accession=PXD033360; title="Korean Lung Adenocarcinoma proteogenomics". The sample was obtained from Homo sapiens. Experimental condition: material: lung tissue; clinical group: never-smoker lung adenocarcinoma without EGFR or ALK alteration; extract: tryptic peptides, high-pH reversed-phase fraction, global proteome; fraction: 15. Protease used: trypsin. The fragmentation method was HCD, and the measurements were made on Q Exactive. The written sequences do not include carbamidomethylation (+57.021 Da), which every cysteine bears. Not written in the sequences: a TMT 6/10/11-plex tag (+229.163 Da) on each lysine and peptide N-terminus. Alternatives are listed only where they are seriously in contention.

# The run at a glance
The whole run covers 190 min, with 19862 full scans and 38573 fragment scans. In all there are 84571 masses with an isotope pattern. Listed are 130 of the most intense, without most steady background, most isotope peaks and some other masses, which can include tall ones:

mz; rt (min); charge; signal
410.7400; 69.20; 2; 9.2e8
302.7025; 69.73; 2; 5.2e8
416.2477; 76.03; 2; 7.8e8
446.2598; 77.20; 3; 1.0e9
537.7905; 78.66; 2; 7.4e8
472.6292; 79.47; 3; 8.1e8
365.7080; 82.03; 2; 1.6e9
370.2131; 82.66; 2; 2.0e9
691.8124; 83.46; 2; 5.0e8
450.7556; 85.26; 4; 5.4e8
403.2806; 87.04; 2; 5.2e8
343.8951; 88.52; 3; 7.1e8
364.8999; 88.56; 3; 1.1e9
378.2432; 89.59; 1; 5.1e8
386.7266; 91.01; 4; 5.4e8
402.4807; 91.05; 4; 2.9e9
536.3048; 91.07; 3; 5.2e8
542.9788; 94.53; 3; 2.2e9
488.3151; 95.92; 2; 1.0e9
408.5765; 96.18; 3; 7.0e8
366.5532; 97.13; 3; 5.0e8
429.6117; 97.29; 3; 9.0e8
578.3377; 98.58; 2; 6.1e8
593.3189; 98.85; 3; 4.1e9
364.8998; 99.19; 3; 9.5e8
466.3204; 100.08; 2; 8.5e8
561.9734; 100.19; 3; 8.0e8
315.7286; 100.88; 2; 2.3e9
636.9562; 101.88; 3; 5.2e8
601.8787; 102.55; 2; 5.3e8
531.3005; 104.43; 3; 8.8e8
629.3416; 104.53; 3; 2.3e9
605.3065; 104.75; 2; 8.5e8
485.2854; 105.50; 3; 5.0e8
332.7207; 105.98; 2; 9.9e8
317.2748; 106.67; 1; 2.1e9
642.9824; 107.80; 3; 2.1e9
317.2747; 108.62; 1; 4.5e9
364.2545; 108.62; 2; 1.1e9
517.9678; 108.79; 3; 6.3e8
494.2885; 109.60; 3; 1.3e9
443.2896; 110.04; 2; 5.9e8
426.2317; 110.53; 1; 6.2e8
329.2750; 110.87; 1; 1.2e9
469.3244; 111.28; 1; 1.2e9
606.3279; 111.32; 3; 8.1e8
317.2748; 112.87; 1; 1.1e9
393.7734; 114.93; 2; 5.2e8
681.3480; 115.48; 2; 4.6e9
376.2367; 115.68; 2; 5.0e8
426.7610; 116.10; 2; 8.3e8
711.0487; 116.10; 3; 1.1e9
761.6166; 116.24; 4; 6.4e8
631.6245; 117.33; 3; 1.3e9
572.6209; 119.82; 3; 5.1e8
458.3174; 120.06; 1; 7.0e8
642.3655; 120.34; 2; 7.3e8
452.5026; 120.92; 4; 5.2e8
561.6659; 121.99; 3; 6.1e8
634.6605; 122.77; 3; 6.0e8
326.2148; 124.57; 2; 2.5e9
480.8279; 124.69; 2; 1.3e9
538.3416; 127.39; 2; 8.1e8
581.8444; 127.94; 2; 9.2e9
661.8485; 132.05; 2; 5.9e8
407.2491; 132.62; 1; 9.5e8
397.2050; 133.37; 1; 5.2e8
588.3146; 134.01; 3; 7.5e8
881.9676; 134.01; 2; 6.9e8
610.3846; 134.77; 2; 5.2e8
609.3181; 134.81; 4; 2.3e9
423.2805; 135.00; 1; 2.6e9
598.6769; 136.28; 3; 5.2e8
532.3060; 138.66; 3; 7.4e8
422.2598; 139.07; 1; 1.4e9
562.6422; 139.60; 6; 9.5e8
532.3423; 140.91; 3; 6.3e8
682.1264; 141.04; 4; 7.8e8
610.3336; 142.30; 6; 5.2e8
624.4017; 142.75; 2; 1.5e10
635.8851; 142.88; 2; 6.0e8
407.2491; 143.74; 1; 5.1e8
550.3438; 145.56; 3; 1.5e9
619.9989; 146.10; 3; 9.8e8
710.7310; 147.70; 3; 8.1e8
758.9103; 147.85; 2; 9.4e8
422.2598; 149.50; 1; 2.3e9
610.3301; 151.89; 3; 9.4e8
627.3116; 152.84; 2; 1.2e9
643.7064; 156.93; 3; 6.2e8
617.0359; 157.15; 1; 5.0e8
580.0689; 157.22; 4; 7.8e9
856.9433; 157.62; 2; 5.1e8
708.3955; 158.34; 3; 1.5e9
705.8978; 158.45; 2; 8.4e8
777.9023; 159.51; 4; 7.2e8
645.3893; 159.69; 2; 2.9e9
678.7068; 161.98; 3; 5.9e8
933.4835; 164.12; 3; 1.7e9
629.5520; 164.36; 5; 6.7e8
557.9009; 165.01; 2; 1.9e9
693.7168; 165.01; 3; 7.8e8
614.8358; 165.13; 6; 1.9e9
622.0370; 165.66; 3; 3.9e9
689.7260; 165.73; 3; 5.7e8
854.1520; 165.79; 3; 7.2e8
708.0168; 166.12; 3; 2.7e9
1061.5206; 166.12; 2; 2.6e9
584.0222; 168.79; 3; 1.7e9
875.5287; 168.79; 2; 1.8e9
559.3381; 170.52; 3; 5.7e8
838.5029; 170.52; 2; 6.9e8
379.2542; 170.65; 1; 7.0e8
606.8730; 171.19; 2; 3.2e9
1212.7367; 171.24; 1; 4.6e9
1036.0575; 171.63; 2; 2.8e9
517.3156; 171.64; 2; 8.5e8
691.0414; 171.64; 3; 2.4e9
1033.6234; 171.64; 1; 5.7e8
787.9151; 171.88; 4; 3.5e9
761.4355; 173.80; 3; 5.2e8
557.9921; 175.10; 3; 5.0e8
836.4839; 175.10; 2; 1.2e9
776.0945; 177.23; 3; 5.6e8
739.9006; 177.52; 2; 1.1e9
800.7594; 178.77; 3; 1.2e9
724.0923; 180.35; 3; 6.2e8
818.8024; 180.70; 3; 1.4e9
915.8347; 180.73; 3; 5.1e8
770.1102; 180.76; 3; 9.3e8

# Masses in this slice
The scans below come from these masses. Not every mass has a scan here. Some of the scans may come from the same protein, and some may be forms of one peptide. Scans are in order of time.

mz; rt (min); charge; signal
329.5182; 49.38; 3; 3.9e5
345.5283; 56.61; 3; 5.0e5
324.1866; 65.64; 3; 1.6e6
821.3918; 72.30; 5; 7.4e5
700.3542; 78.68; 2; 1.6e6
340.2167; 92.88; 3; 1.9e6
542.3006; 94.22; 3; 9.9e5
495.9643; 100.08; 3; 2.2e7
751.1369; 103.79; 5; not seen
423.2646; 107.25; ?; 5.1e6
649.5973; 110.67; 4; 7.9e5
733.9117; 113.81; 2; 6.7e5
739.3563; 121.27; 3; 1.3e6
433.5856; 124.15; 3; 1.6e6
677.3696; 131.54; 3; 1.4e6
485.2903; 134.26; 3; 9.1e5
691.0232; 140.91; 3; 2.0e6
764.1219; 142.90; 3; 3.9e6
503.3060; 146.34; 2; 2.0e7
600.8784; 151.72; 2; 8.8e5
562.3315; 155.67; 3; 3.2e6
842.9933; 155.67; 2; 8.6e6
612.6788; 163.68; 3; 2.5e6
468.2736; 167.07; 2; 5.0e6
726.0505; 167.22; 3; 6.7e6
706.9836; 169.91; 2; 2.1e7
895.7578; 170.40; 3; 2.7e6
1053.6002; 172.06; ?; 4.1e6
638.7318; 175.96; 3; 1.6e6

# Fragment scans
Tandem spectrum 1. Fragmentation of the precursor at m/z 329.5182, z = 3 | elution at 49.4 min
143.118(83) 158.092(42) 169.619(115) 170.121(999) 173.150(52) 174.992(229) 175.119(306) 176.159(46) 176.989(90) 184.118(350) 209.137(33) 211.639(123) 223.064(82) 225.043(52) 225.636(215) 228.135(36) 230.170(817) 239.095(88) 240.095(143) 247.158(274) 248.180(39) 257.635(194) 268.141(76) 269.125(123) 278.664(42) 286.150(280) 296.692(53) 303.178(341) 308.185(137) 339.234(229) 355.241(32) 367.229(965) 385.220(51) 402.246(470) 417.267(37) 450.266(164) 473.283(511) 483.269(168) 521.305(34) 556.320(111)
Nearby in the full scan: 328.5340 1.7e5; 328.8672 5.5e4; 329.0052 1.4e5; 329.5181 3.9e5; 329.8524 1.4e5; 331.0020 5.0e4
Match: HM(ox)AAGVR (90%)
Source protein: Astrotactin-1 (ASTN1, O14525)
Fragment matches: 367.229 b1+ | 230.170 whole tag | 473.283 y5+ | 402.246 y4+ | 184.118 b1++ | 175.119 y1+ | 339.234 a1+ | 257.635 b2++ | 450.266 b2-CH4SO+ | 308.185 prec-CH4SO+++ | 556.320 y6-CH4SO+ | 385.220 y4-NH3+ | 158.092 y1-NH3+ | 228.135 int AGV | 521.305 b3-CH4SO+

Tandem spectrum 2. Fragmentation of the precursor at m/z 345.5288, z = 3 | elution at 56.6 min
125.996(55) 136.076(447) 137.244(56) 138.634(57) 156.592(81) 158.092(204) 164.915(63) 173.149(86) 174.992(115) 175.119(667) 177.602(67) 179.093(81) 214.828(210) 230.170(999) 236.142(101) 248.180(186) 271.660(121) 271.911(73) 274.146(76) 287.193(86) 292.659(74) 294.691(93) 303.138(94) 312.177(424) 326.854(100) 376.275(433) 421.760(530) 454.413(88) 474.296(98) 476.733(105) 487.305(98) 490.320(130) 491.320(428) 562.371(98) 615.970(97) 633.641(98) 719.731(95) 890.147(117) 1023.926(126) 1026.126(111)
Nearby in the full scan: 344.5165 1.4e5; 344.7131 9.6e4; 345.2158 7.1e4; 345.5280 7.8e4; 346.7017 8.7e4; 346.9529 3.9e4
Match: no confident match

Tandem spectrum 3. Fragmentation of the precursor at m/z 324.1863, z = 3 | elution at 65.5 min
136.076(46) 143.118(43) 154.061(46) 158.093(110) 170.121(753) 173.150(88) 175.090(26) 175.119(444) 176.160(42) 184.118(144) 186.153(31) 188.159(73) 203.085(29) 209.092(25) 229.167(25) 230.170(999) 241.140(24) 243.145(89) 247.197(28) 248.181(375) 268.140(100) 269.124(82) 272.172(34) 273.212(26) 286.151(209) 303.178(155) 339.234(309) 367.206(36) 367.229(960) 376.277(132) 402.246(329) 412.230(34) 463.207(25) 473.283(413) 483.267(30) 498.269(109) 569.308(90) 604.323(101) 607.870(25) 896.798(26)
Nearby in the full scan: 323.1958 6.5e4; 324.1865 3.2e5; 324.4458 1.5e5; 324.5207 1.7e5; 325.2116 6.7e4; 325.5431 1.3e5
Relative to scan 1, the neutral mass is about 16.00 Da lighter. The peaks in common include that scan's b1+, b1++, y1+, y4+ and y5+.
Match: HMAAGVR (90%)
Source protein: Astrotactin-1 (ASTN1, O14525)
Fragment matches: 230.170 whole tag | 367.229 b1+ | 175.119 y1+ | 473.283 y5+ | 402.246 y4+ | 339.234 a1+ | 184.118 b1++ | 158.093 y1-NH3+ | 498.269 b2+ | 604.323 y6+ | 569.308 b3+ | 203.085 int MA | 175.090 int MA-CO

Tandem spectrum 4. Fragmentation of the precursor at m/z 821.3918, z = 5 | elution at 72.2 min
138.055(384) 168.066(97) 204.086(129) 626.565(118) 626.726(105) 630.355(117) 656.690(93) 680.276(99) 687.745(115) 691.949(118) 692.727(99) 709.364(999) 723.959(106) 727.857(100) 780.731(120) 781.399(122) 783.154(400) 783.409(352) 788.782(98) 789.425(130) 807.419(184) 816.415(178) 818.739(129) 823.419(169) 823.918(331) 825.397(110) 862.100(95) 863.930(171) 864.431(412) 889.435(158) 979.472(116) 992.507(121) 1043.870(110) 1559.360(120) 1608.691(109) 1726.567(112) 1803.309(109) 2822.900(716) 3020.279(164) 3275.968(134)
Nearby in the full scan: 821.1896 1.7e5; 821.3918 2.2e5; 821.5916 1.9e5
Match: unidentified

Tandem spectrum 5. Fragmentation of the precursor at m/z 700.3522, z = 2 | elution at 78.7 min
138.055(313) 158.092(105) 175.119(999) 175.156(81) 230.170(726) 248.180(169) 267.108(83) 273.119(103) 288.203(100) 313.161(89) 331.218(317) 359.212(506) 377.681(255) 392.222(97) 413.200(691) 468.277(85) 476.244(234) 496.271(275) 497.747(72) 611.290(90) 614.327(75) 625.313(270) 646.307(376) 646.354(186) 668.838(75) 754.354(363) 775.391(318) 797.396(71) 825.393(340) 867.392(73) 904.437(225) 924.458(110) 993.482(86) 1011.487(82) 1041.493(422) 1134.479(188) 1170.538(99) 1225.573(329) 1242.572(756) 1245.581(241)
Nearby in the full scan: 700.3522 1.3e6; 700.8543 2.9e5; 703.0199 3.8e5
Match: EHEEAVSVDR (99%)
Source protein: S-methyl-5'-thioadenosine phosphorylase (MTAP, Q13126)
Fragment matches: 175.119 y1+ | 230.170 whole tag | 413.200 b5++ | 359.212 b1+ | 1041.493 y9+ | 754.354 b4+ | 825.393 b5+ | 775.391 y7+ | 331.218 a1+ | 496.271 b2+ | 625.313 b3+ | 476.244 y4+ | 904.437 y8+ | 646.354 y6+ | 924.458 b6+ | 158.092 y1-NH3+ | 273.119 y2-NH3+ | 993.482 b7-H2O+ | 468.277 a2+ | 267.108 int HE | 1011.487 b7+ | 797.396 a5+

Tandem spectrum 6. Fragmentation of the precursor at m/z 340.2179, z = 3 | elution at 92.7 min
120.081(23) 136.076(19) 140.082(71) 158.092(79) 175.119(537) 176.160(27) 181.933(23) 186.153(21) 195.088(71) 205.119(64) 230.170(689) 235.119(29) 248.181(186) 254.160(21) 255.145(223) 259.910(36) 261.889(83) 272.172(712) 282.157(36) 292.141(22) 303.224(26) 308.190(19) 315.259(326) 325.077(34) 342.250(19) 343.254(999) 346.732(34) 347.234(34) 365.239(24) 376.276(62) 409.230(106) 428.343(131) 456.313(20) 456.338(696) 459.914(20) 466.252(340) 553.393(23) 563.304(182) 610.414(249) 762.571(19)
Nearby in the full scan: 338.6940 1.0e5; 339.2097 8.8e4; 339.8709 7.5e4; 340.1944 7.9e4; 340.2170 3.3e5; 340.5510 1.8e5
Match: LLPGHPR (99%)
Source protein: Structural maintenance of chromosomes flexible hinge domain-containing protein 1 (SMCHD1, A6NHR9)
Fragment matches: 343.254 b1+ | 272.172 y2+ | 456.338 b2+ | 230.170 whole tag | 175.119 y1+ | 466.252 y4+ | 315.259 a1+ | 610.414 b4+ | 255.145 y2-NH3+ | 563.304 y5+ | 428.343 a2+ | 409.230 y3+ | 158.092 y1-NH3+ | 195.088 int GH | 205.119 y3++ | 282.157 y5++ | 235.119 int HP | 553.393 b3+ | 292.141 int PGH | 254.160 y2-H2O+

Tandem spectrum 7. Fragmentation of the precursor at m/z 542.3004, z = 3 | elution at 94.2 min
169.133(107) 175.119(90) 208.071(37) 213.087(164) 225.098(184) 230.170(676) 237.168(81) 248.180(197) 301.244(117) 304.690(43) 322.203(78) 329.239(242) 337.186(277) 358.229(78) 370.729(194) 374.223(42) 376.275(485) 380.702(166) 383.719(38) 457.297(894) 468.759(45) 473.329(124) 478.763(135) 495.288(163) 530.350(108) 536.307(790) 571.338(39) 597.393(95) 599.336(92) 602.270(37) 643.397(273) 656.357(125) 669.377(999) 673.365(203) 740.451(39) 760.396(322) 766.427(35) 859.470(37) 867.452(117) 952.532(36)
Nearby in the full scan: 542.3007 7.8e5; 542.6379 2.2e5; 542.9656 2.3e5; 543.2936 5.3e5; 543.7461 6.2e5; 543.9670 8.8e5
Match: VQPDPVSHCK (99%)
Source protein: Integrin beta-1 (ITGB1, P05556)
Fragment matches: 669.377 b4+ | 457.297 b2+ | 536.307 y2+ | 230.170 whole tag | 376.275 y1+ | 760.396 y4+ | 337.186 y3++ | 329.239 b1+ | 673.365 y3+ | 225.098 int SH | 380.702 y4++ | 213.087 int PD | 478.763 y6++ | 301.244 a1+ | 859.470 y5+ | 952.532 b7+ | 766.427 b5+

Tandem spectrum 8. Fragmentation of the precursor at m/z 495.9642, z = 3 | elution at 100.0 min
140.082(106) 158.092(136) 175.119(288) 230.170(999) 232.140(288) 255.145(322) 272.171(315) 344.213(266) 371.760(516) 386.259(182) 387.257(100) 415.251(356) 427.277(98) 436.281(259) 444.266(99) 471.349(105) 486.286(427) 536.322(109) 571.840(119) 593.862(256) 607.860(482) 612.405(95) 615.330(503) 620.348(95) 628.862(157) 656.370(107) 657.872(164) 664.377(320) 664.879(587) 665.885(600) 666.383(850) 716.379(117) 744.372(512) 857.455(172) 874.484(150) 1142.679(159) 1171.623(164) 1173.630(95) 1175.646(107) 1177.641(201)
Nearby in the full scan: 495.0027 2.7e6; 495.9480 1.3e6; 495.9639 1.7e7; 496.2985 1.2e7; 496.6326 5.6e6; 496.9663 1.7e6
Match: NAAEELKPR (99%)
Source protein: mRNA export factor RAE1 (RAE1, P78406)
Fragment matches: 230.170 whole tag | 371.760 y4++ | 744.372 b5+ | 615.330 b4+ | 607.860 b7++ | 486.286 b3+ | 415.251 b2+ | 255.145 y2-NH3+ | 272.171 y2+ | 175.119 y1+ | 344.213 b1+ | 436.281 y5++ | 857.455 b6+ | 1142.679 y8+ | 158.092 y1-NH3+ | 571.840 y8++ | 716.379 a5+ | 536.322 y7++ | 471.349 int LK | 387.257 a2+ | 427.277 y5-H2O++ | 612.405 y3-NH3+

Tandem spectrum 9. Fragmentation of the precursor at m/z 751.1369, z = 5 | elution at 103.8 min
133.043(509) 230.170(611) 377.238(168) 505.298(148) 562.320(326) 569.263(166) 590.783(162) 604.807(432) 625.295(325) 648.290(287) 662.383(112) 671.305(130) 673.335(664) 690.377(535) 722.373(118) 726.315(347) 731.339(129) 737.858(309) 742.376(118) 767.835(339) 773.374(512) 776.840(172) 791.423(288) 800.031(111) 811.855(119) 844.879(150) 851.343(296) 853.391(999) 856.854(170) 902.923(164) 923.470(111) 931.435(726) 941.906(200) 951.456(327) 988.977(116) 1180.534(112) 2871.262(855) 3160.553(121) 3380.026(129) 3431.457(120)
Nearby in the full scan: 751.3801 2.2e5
Match: FQGQTCEM(ox)CQTCLGVCAEHKECVQCR isolated at M+1 (98%)
Source protein: Integrin beta-1 (ITGB1, P05556)
Fragment matches: 853.391 y11++ | 931.435 y13++ | 673.335 y8++ | 230.170 whole tag | 690.377 b4+ | 773.374 y10++ | 133.043 Imm-C(cam) | 604.807 y7++ | 951.456 b6+ | 562.320 b3+ | 737.858 y9++ | 851.343 y6+ | 791.423 b5+ | 377.238 b1+ | 569.263 y11+++ | 902.923 y12++ | 844.879 y11-NH3++ | 505.298 b2+ | 662.383 a4+

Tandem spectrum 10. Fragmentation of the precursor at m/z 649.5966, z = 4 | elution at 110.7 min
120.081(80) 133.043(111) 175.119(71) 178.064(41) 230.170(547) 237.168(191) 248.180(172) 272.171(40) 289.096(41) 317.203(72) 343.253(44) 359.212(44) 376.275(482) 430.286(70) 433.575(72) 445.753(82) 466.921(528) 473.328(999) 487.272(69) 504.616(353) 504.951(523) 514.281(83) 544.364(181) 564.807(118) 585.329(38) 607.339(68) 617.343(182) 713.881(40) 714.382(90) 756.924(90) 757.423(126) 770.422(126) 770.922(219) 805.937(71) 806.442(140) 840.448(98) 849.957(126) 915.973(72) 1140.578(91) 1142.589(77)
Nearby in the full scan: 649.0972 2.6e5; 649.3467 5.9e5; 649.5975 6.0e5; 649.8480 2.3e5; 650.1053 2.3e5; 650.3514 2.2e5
Match: LSCPQRPQM(ox)FLASCQAPK isolated at M+2 (40%) or LSCP(ox)QRPQMFLASCQAPK isolated at M+2 (5%) or LSCPQRP(ox)QMFLASCQAPK isolated at M+2 (5%)
Same sequence; the site is what is uncertain.
Source protein: Mucin-6 (MUC6, Q6W4X9), if the peptide is right
Fragment matches, assuming the first: 473.328 y2+ | 230.170 whole tag | 376.275 y1+ | 237.168 y2++ | 544.364 y3+ | 133.043 Imm-C(cam) | 120.081 Imm-F | 430.286 b2+ | 343.253 b1+

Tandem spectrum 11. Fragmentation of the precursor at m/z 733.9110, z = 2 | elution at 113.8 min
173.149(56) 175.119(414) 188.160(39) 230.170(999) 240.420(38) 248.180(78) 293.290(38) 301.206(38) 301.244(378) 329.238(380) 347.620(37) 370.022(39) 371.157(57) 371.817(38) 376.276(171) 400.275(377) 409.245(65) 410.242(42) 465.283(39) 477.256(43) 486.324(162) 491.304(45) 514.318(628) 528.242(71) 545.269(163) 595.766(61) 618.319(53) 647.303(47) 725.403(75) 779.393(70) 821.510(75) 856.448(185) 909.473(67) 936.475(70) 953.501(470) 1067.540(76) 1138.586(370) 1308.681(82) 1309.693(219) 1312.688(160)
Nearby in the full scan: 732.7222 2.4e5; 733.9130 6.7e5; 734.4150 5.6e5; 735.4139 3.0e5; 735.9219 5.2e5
Match: VANPPLTPASDR (99%)
Source protein: Zinc fingers and homeoboxes protein 2 (ZHX2, Q9Y6X8)
Fragment matches: 230.170 whole tag | 514.318 b3+ | 953.501 y9+ | 175.119 y1+ | 329.238 b1+ | 301.244 a1+ | 400.275 b2+ | 1138.586 y11+ | 856.448 y8+ | 545.269 y5+ | 486.324 a3+ | 1067.540 y10+ | 821.510 b6+ | 725.403 prec-NH3++ | 528.242 y5-NH3+ | 936.475 y9-NH3+ | 409.245 int PPLT | 371.157 int PASD | 477.256 y9++

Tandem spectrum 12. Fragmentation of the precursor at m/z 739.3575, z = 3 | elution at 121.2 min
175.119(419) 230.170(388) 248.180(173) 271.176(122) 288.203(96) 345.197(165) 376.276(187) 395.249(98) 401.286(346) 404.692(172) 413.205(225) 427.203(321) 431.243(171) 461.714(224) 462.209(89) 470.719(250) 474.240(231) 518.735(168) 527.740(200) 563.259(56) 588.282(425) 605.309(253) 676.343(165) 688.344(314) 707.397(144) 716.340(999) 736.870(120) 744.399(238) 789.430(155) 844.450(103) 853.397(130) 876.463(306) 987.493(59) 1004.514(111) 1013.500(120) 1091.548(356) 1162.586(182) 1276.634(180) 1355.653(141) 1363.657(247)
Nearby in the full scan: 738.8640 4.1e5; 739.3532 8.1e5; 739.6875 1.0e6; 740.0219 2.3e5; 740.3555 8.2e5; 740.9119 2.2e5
Match: DENQHSNASQSLCDIIR (99%)
Source protein: Serine/threonine-protein phosphatase 6 regulatory subunit 1 (PPP6R1, Q9UPN7)
Fragment matches: 716.340 b4+ | 588.282 b3+ | 175.119 y1+ | 230.170 whole tag | 1091.548 y9+ | 401.286 y3+ | 427.203 b5++ | 688.344 a4+ | 876.463 y7+ | 470.719 b6++ | 1363.657 y12+ | 474.240 b2+ | 461.714 b6-H2O++ | 527.740 b7++ | 1162.586 y10+ | 1276.634 y11+ | 518.735 b7-H2O++ | 676.343 y5+ | 345.197 b1+ | 789.430 y6+ | 853.397 b5+ | 271.176 y2-NH3+ | 1004.514 y8+ | 288.203 y2+ | 462.209 b6-NH3++ | 987.493 y8-NH3+ | 563.259 b8++

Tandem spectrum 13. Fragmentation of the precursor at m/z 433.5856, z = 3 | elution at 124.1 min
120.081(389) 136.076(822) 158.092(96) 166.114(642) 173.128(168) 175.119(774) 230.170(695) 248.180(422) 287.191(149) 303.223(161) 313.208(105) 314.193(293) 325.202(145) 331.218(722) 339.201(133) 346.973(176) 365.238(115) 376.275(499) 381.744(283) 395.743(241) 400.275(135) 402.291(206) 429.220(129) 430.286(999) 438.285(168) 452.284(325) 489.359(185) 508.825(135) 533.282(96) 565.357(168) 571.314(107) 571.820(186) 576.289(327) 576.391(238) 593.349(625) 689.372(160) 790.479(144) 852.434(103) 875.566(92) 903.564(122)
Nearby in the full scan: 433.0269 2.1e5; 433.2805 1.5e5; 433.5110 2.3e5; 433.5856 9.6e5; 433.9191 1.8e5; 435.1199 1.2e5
Match: TVYLFDRR (99%)
Source protein: Structural maintenance of chromosomes flexible hinge domain-containing protein 1 (SMCHD1, A6NHR9)
Fragment matches: 430.286 b2+ | 136.076 Imm-Y | 175.119 y1+ | 331.218 b1+ | 230.170 whole tag | 166.114 y2++ | 593.349 b3+ | 120.081 Imm-F | 576.289 y4-NH3+ | 314.193 y2-NH3+ | 402.291 a2+ | 565.357 a3+ | 303.223 a1+ | 689.372 y5-NH3+ | 429.220 y3-NH3+ | 313.208 y2-H2O+ | 852.434 y6-NH3+ | 158.092 y1-NH3+

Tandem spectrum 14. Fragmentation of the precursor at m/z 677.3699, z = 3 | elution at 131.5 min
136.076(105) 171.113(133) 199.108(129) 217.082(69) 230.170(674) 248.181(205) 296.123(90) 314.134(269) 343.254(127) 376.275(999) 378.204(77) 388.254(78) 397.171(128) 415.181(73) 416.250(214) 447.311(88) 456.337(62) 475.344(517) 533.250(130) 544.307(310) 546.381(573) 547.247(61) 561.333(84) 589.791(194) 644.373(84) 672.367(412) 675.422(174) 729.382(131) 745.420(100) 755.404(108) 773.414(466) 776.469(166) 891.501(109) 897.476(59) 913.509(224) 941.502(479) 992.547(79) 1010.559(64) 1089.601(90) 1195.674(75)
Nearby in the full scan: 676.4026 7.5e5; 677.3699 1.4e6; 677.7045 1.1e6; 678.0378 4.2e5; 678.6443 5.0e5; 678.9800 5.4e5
Match: WQQTPAPTDTEAVK (99%)
Source protein: Dystonin (DST, Q03001)
Fragment matches: 376.275 y1+ | 230.170 whole tag | 546.381 y3+ | 475.344 y2+ | 941.502 b6+ | 773.414 b4+ | 672.367 b3+ | 544.307 b2+ | 314.134 int PTD | 913.509 a6+ | 416.250 b1+ | 675.422 y4+ | 776.469 y5+ | 171.113 int AV | 199.108 int TP | 891.501 y6+ | 755.404 b4-H2O+ | 745.420 a4+ | 296.123 int PTD-H2O | 1089.601 y8+ | 644.373 a3+ | 992.547 y7+ | 388.254 a1+ | 415.181 int PTDT | 217.082 int TD

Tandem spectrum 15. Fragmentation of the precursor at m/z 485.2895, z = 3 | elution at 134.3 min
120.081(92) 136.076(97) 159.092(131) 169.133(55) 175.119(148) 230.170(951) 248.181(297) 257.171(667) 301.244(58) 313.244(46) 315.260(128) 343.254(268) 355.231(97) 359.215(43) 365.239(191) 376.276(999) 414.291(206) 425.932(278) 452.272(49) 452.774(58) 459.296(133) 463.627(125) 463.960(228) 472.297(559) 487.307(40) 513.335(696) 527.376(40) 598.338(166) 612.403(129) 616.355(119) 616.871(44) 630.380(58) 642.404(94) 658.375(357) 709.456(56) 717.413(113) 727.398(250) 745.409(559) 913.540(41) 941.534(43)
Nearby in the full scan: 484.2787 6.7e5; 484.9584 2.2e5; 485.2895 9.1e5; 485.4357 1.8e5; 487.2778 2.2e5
Match: LEWSPVHK (99%)
Source protein: V-type proton ATPase subunit H (ATP6V1H, Q9UI12)
Fragment matches: 376.276 y1+ | 230.170 whole tag | 513.335 y2+ | 257.171 y2++ | 472.297 b2+ | 745.409 b4+ | 658.375 b3+ | 343.254 b1+ | 727.398 b4-H2O+ | 159.092 Imm-W | 612.403 y3+ | 315.260 a1+ | 717.413 a4+ | 355.231 y4++ | 630.380 a3+ | 709.456 y4+ | 941.534 b6+ | 913.540 a6+

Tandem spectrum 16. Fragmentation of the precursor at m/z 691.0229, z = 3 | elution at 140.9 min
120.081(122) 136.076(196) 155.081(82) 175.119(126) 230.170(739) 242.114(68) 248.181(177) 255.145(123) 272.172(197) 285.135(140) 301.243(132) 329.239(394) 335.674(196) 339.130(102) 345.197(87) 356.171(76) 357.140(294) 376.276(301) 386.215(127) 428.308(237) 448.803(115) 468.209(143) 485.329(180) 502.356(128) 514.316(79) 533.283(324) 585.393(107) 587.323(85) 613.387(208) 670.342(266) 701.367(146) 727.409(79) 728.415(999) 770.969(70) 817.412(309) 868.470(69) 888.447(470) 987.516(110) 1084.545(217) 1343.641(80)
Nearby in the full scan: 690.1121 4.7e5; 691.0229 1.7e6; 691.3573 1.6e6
Match: VVGQDPGSDVAFHFNPR (99%)
Source protein: Galectin-4 (LGALS4, P56470)
Fragment matches: 728.415 b5+ | 230.170 whole tag | 888.447 y7+ | 329.239 b1+ | 533.283 y4+ | 817.412 y6+ | 357.140 int DPGS | 670.342 y5+ | 428.308 b2+ | 1084.545 b9+ | 613.387 b4+ | 272.172 y2+ | 335.674 y5++ | 485.329 b3+ | 285.135 int FH | 301.243 a1+ | 386.215 y3+ | 175.119 y1+ | 255.145 y2-NH3+ | 120.081 Imm-F | 987.516 y8+ | 585.393 a4+ | 155.081 int PG | 1343.641 y12+ | 356.171 int AFH | 242.114 int PGS

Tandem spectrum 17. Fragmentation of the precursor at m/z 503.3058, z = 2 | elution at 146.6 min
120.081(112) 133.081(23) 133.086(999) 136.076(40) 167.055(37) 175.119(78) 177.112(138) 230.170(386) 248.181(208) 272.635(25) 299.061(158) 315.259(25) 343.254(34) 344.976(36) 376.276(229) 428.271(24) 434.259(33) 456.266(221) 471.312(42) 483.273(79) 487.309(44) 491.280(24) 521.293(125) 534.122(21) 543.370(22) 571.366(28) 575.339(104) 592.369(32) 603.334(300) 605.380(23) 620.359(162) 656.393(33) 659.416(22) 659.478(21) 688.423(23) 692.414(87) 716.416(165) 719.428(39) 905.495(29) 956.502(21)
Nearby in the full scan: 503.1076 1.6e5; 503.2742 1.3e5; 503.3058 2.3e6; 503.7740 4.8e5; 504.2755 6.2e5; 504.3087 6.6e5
Match: unknown

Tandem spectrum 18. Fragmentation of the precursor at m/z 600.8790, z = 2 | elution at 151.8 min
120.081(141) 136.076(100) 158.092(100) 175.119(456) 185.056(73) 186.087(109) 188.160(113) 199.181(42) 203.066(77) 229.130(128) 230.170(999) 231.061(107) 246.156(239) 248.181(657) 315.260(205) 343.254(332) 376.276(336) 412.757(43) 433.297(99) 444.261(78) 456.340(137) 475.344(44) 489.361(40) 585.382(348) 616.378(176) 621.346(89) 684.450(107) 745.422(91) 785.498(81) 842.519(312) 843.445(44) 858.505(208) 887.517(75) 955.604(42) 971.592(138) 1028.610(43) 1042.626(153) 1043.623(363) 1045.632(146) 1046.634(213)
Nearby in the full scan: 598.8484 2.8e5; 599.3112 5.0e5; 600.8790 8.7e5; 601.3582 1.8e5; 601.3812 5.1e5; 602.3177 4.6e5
Match: LIEVTGLAR (99%)
Source protein: Zinc fingers and homeoboxes protein 2 (ZHX2, Q9Y6X8)
Fragment matches: 230.170 whole tag | 175.119 y1+ | 585.382 b3+ | 343.254 b1+ | 842.519 b6+ | 246.156 y2+ | 858.505 y8+ | 315.260 a1+ | 616.378 y6+ | 456.340 b2+ | 229.130 y2-NH3+ | 684.450 b4+ | 158.092 y1-NH3+ | 745.422 y7+ | 785.498 b5+ | 955.604 b7+

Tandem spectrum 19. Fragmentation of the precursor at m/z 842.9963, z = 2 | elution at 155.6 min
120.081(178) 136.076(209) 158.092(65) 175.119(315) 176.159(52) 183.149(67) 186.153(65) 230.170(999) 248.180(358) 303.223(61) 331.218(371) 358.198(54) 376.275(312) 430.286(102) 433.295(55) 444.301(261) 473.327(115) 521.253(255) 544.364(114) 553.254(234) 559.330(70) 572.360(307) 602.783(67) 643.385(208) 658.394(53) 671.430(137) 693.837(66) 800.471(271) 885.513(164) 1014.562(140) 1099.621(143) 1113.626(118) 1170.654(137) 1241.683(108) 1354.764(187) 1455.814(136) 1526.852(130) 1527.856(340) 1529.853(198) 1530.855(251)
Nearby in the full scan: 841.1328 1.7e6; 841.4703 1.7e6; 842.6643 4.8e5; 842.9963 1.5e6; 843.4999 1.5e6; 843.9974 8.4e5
Match: TLQVELEGAQVLR (99%)
Source protein: Myomegalin (PDE4DIP, Q5VU43)
Fragment matches: 230.170 whole tag | 331.218 b1+ | 175.119 y1+ | 572.360 b3+ | 800.471 b5+ | 444.301 b2+ | 643.385 y6+ | 1354.764 y12+ | 885.513 y8+ | 1099.621 b8+ | 1014.562 y9+ | 671.430 b4+ | 1170.654 b9+ | 1113.626 y10+ | 544.364 a3+ | 1241.683 y11+ | 158.092 y1-NH3+ | 303.223 a1+

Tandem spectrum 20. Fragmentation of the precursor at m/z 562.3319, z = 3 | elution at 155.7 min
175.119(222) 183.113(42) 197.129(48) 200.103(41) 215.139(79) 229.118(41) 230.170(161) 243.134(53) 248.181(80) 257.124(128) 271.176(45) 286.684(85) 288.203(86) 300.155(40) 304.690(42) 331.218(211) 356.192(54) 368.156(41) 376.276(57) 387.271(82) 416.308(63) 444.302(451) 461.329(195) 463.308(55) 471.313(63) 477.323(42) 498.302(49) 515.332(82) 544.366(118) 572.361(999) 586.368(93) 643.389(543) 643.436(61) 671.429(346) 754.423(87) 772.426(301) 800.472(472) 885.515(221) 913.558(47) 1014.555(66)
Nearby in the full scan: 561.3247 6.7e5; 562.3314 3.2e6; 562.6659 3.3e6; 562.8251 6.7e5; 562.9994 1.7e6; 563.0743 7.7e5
The same neutral mass as scan 19, at another charge and at about the same time. Recurring here: that scan's b2+, b3+, b4+, b5+, y1+, y6+, y8+ and y9+.
Match: TLQVELEGAQVLR (99%)
Source protein: Myomegalin (PDE4DIP, Q5VU43)
Fragment matches: 572.361 b3+ | 643.389 y6+ | 800.472 b5+ | 444.302 b2+ | 671.429 b4+ | 772.426 y7+ | 175.119 y1+ | 885.515 y8+ | 331.218 b1+ | 230.170 whole tag | 257.124 int GAQ | 544.366 a3+ | 586.368 y5+ | 754.423 y7-H2O+ | 288.203 y2+ | 515.332 y4+ | 387.271 y3+ | 215.139 int EL-CO | 1014.555 y9+ | 416.308 a2+ | 643.436 a4+ | 356.192 int GAQV | 243.134 int EL | 498.302 y4-NH3+ | 913.558 b6+ | 271.176 y2-NH3+ | 200.103 int AQ | 229.118 int VE | 300.155 int LEG

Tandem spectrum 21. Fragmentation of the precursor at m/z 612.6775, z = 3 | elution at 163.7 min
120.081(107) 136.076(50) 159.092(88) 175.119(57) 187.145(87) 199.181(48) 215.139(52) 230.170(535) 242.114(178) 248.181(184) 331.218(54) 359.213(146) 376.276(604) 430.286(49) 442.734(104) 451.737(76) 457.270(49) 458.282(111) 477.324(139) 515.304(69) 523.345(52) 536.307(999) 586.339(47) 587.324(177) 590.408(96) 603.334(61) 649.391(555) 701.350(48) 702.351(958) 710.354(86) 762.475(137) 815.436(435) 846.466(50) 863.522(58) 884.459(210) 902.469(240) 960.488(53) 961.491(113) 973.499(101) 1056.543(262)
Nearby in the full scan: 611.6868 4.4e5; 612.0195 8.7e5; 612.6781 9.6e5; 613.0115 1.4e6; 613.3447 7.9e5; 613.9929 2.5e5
Match: EVEDLSATLLCK (99%)
Source protein: Myomegalin (PDE4DIP, Q5VU43)
Fragment matches: 536.307 y2+ | 702.351 b4+ | 376.276 y1+ | 649.391 y3+ | 230.170 whole tag | 815.436 b5+ | 1056.543 b8-H2O+ | 902.469 b6+ | 884.459 b6-H2O+ | 587.324 b3+ | 359.213 b1+ | 762.475 y4+ | 458.282 b2+ | 973.499 b7+ | 187.145 int TL-CO | 863.522 y5+ | 331.218 a1+ | 215.139 int TL | 430.286 a2+

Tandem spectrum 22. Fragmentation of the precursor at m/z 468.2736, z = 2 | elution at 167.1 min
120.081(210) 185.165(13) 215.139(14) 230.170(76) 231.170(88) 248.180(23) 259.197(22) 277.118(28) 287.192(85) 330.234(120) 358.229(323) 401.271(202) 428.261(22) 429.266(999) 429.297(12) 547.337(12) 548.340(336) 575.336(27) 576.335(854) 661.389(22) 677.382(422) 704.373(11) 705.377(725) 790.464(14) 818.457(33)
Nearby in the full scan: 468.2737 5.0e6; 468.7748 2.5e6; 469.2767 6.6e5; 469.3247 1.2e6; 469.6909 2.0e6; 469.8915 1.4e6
Match: GAAFELV (99%)
Source protein: Galectin-4 (LGALS4, P56470)
Fragment matches: 429.266 b3+ | 576.335 b4+ | 705.377 b5+ | 677.382 a5+ | 548.340 a4+ | 358.229 b2+ | 120.081 Imm-F | 401.271 a3+ | 330.234 a2+ | 231.170 y2+ | 287.192 b1+ | 230.170 whole tag | 818.457 b6+ | 277.118 int FE | 259.197 a1+ | 790.464 a6+

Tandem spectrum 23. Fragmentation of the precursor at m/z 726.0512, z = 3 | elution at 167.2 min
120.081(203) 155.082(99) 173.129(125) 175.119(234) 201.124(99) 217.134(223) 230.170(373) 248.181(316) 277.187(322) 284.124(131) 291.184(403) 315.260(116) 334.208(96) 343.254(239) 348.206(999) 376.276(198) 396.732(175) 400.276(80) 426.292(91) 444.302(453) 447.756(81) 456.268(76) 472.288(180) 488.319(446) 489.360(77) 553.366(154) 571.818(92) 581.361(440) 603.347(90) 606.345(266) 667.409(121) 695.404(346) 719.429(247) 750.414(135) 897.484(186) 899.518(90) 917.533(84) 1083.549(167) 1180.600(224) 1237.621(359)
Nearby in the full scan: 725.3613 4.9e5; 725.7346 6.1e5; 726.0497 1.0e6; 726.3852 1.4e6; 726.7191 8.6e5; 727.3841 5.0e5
Match: ITHNPFGPGQ(deam)FFDLSIR (95%)
Source protein: Galectin-4 (LGALS4, P56470)
Fragment matches: 348.206 b4++ | 444.302 b2+ | 488.319 y4+ | 581.361 b3+ | 291.184 b3++ | 230.170 whole tag | 1237.621 y11+ | 695.404 b4+ | 343.254 b1+ | 175.119 y1+ | 1180.600 y10+ | 120.081 Imm-F | 897.484 y7+ | 396.732 b5++ | 1083.549 y9+ | 553.366 a3+ | 750.414 y6+ | 284.124 int PGQ(deam) | 173.129 int LS-CO | 667.409 a4+ | 315.260 a1+ | 155.082 int GP | 201.124 int LS | 426.292 b2-H2O+ | 603.347 y5+

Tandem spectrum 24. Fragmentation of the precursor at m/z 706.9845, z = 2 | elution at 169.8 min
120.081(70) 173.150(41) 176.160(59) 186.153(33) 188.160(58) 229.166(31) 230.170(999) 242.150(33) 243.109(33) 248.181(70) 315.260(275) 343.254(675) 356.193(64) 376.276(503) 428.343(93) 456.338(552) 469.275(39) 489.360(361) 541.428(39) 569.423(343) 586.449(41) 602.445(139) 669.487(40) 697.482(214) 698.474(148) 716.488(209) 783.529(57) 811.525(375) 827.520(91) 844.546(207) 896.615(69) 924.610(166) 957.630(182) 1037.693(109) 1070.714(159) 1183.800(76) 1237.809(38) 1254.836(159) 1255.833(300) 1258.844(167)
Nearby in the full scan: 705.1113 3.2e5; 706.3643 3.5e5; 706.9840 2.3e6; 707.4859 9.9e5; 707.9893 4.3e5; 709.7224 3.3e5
Match: ILIQNLIK (50%) or ILLQNLLK (35%) or LLLQNILK (10%)
I/L variants: identical fragment masses.
Source protein: Dystonin (DST, Q03001) (or a close relative)
Fragment matches, assuming the first: 230.170 whole tag | 343.254 b1+ | 456.338 b2+ | 376.276 y1+ | 811.525 b5+ | 489.360 y2+ | 569.423 b3+ | 315.260 a1+ | 697.482 b4+ | 716.488 y4+ | 844.546 y5+ | 957.630 y6+ | 924.610 b6+ | 1070.714 y7+ | 698.474 prec-NH3++ | 602.445 y3+ | 1037.693 b7+ | 428.343 a2+ | 827.520 y5-NH3+ | 896.615 a6+ | 356.193 int IQN | 783.529 a5+ | 669.487 a4+ | 469.275 int LIQN | 541.428 a3+ | 243.109 int QN | 242.150 int IQ

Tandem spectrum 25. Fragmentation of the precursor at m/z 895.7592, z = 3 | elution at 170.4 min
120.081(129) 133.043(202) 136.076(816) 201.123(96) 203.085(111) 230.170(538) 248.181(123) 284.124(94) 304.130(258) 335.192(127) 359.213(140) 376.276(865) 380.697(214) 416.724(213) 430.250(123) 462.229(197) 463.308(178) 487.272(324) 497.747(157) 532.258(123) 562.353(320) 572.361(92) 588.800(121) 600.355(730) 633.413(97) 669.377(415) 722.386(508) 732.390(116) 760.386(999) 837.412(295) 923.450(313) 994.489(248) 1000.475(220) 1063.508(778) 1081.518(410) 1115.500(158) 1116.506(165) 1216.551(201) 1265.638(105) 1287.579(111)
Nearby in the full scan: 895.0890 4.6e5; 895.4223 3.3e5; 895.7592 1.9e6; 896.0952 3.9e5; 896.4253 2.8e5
Match: EAGICYASIAMATDYDCWK isolated at M+2 (99%)
Source protein: S-methyl-5'-thioadenosine phosphorylase (MTAP, Q13126)
Fragment matches: 760.386 b5+ | 376.276 y1+ | 136.076 Imm-Y | 1063.508 b8-H2O+ | 600.355 b4+ | 230.170 whole tag | 722.386 y3+ | 1081.518 b8+ | 487.272 b3+ | 562.353 y2+ | 923.450 b6+ | 837.412 y4+ | 994.489 b7+ | 1000.475 y5+ | 133.043 Imm-C(cam) | 1216.551 y7+ | 1116.506 y6+ M+1 | 1115.500 y6+ | 359.213 b1+ | 430.250 b2+ | 732.390 a5+ | 1287.579 y8+ | 203.085 int AM | 1265.638 b10+ | 201.123 int SI | 572.361 a4+

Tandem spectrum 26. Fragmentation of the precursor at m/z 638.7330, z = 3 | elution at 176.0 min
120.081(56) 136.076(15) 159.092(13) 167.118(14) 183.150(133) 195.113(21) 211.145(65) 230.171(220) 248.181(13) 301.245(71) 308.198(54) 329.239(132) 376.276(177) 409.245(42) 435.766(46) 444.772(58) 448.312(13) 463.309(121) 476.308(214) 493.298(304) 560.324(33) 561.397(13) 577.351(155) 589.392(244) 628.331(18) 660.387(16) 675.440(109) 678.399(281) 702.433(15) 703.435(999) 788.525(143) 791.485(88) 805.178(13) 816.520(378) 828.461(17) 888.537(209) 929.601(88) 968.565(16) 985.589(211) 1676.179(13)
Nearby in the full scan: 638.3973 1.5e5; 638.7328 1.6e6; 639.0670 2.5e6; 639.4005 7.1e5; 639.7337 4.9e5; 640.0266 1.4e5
Match: VFLNILPPLTNSK (99%)
Source protein: GTP-binding protein 2 (GTPBP2, Q9BX10)
Fragment matches: 703.435 b4+ | 816.520 b5+ | 493.298 y7++ | 678.399 y4+ | 589.392 b3+ | 230.171 whole tag | 476.308 b2+ | 985.589 y7+ | 888.537 y6+ | 376.276 y1+ | 577.351 y3+ | 788.525 a5+ | 183.150 int LP-CO | 329.239 b1+ | 463.309 y2+ | 675.440 a4+ | 929.601 b6+ | 791.485 y5+ | 301.245 a1+ | 211.145 int LP | 444.772 y6++ | 120.081 Imm-F | 308.198 int LPP | 435.766 y6-H2O++ | 409.245 int PPLT | 560.324 y3-NH3+ | 195.113 int PP | 968.565 y7-NH3+ | 660.387 y4-H2O+ | 167.118 int PP-CO | 561.397 a3+ | 448.312 a2+

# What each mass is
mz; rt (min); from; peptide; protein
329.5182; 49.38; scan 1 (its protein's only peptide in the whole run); HM(ox)AAGVR; ASTN1 (rests on one peptide)
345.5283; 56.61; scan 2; unassigned; -
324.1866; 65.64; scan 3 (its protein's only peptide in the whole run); HMAAGVR; ASTN1 (rests on one peptide)
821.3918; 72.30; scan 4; unassigned; -
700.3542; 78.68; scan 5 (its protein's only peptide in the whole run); EHEEAVSVDR; MTAP (rests on one peptide)
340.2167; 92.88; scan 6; LLPGHPR; SMCHD1
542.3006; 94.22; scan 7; VQPDPVSHCK; ITGB1
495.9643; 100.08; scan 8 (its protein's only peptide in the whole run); NAAEELKPR; RAE1 (rests on one peptide)
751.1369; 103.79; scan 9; FQGQTCEM(ox)CQTCLGVCAEHKECVQCR isolated at M+1; ITGB1
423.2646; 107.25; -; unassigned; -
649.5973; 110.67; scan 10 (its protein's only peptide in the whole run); LSCPQRPQM(ox)FLASCQAPK isolated at M+2 (only a guess); MUC6, if the peptide is right (rests on one peptide)
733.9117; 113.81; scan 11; VANPPLTPASDR; ZHX2
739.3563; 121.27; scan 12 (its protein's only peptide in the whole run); DENQHSNASQSLCDIIR; PPP6R1 (rests on one peptide)
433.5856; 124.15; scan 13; TVYLFDRR; SMCHD1
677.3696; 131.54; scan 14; WQQTPAPTDTEAVK; DST
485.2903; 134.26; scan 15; LEWSPVHK; ATP6V1H
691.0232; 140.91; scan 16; VVGQDPGSDVAFHFNPR; LGALS4
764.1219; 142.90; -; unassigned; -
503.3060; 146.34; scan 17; unassigned; -
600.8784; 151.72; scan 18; LIEVTGLAR; ZHX2
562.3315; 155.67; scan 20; TLQVELEGAQVLR; PDE4DIP
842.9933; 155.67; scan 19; TLQVELEGAQVLR; PDE4DIP
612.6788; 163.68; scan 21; EVEDLSATLLCK; PDE4DIP
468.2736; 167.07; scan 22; GAAFELV; LGALS4
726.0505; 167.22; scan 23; ITHNPFGPGQ(deam)FFDLSIR; LGALS4
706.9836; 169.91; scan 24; ILIQNLIK (I or L uncertain); DST (or a close relative)
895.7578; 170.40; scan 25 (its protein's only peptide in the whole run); EAGICYASIAMATDYDCWK isolated at M+2; MTAP (rests on one peptide)
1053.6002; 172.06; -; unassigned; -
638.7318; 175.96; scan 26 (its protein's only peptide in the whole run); VFLNILPPLTNSK; GTPBP2 (rests on one peptide)

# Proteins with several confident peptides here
- Scans 5 and 25: 2 peptides of S-methyl-5'-thioadenosine phosphorylase (MTAP, Q13126). These scans cover residues 207-235 of its 283 residues.
- Scans 6 and 13: 2 peptides of Structural maintenance of chromosomes flexible hinge domain-containing protein 1 (SMCHD1, A6NHR9). These scans cover residues 27-34 and 922-928 of its 2005 residues.
- Scans 7 and 9: 2 peptides of Integrin beta-1 (ITGB1, P05556). These scans cover residues 625-650 and 683-692 of its 798 residues.
- Scans 11 and 18: 2 peptides of Zinc fingers and homeoboxes protein 2 (ZHX2, Q9Y6X8). These scans cover residues 433-444 and 472-480 of its 837 residues.
- Scans 14 and 24: 2 peptides of Dystonin (DST, Q03001). These scans cover residues 3173-3180 and 4539-4552 of its 7570 residues. 1 of the peptides could also come from a close relative.
- Scans 16, 22 and 23: 3 peptides of Galectin-4 (LGALS4, P56470). These scans cover residues 51-67, 98-104 and 263-279 of its 323 residues.
- Scans 19, 20 and 21: 2 peptides of Myomegalin (PDE4DIP, Q5VU43). These scans cover residues 593-604 and 902-914 of its 2346 residues.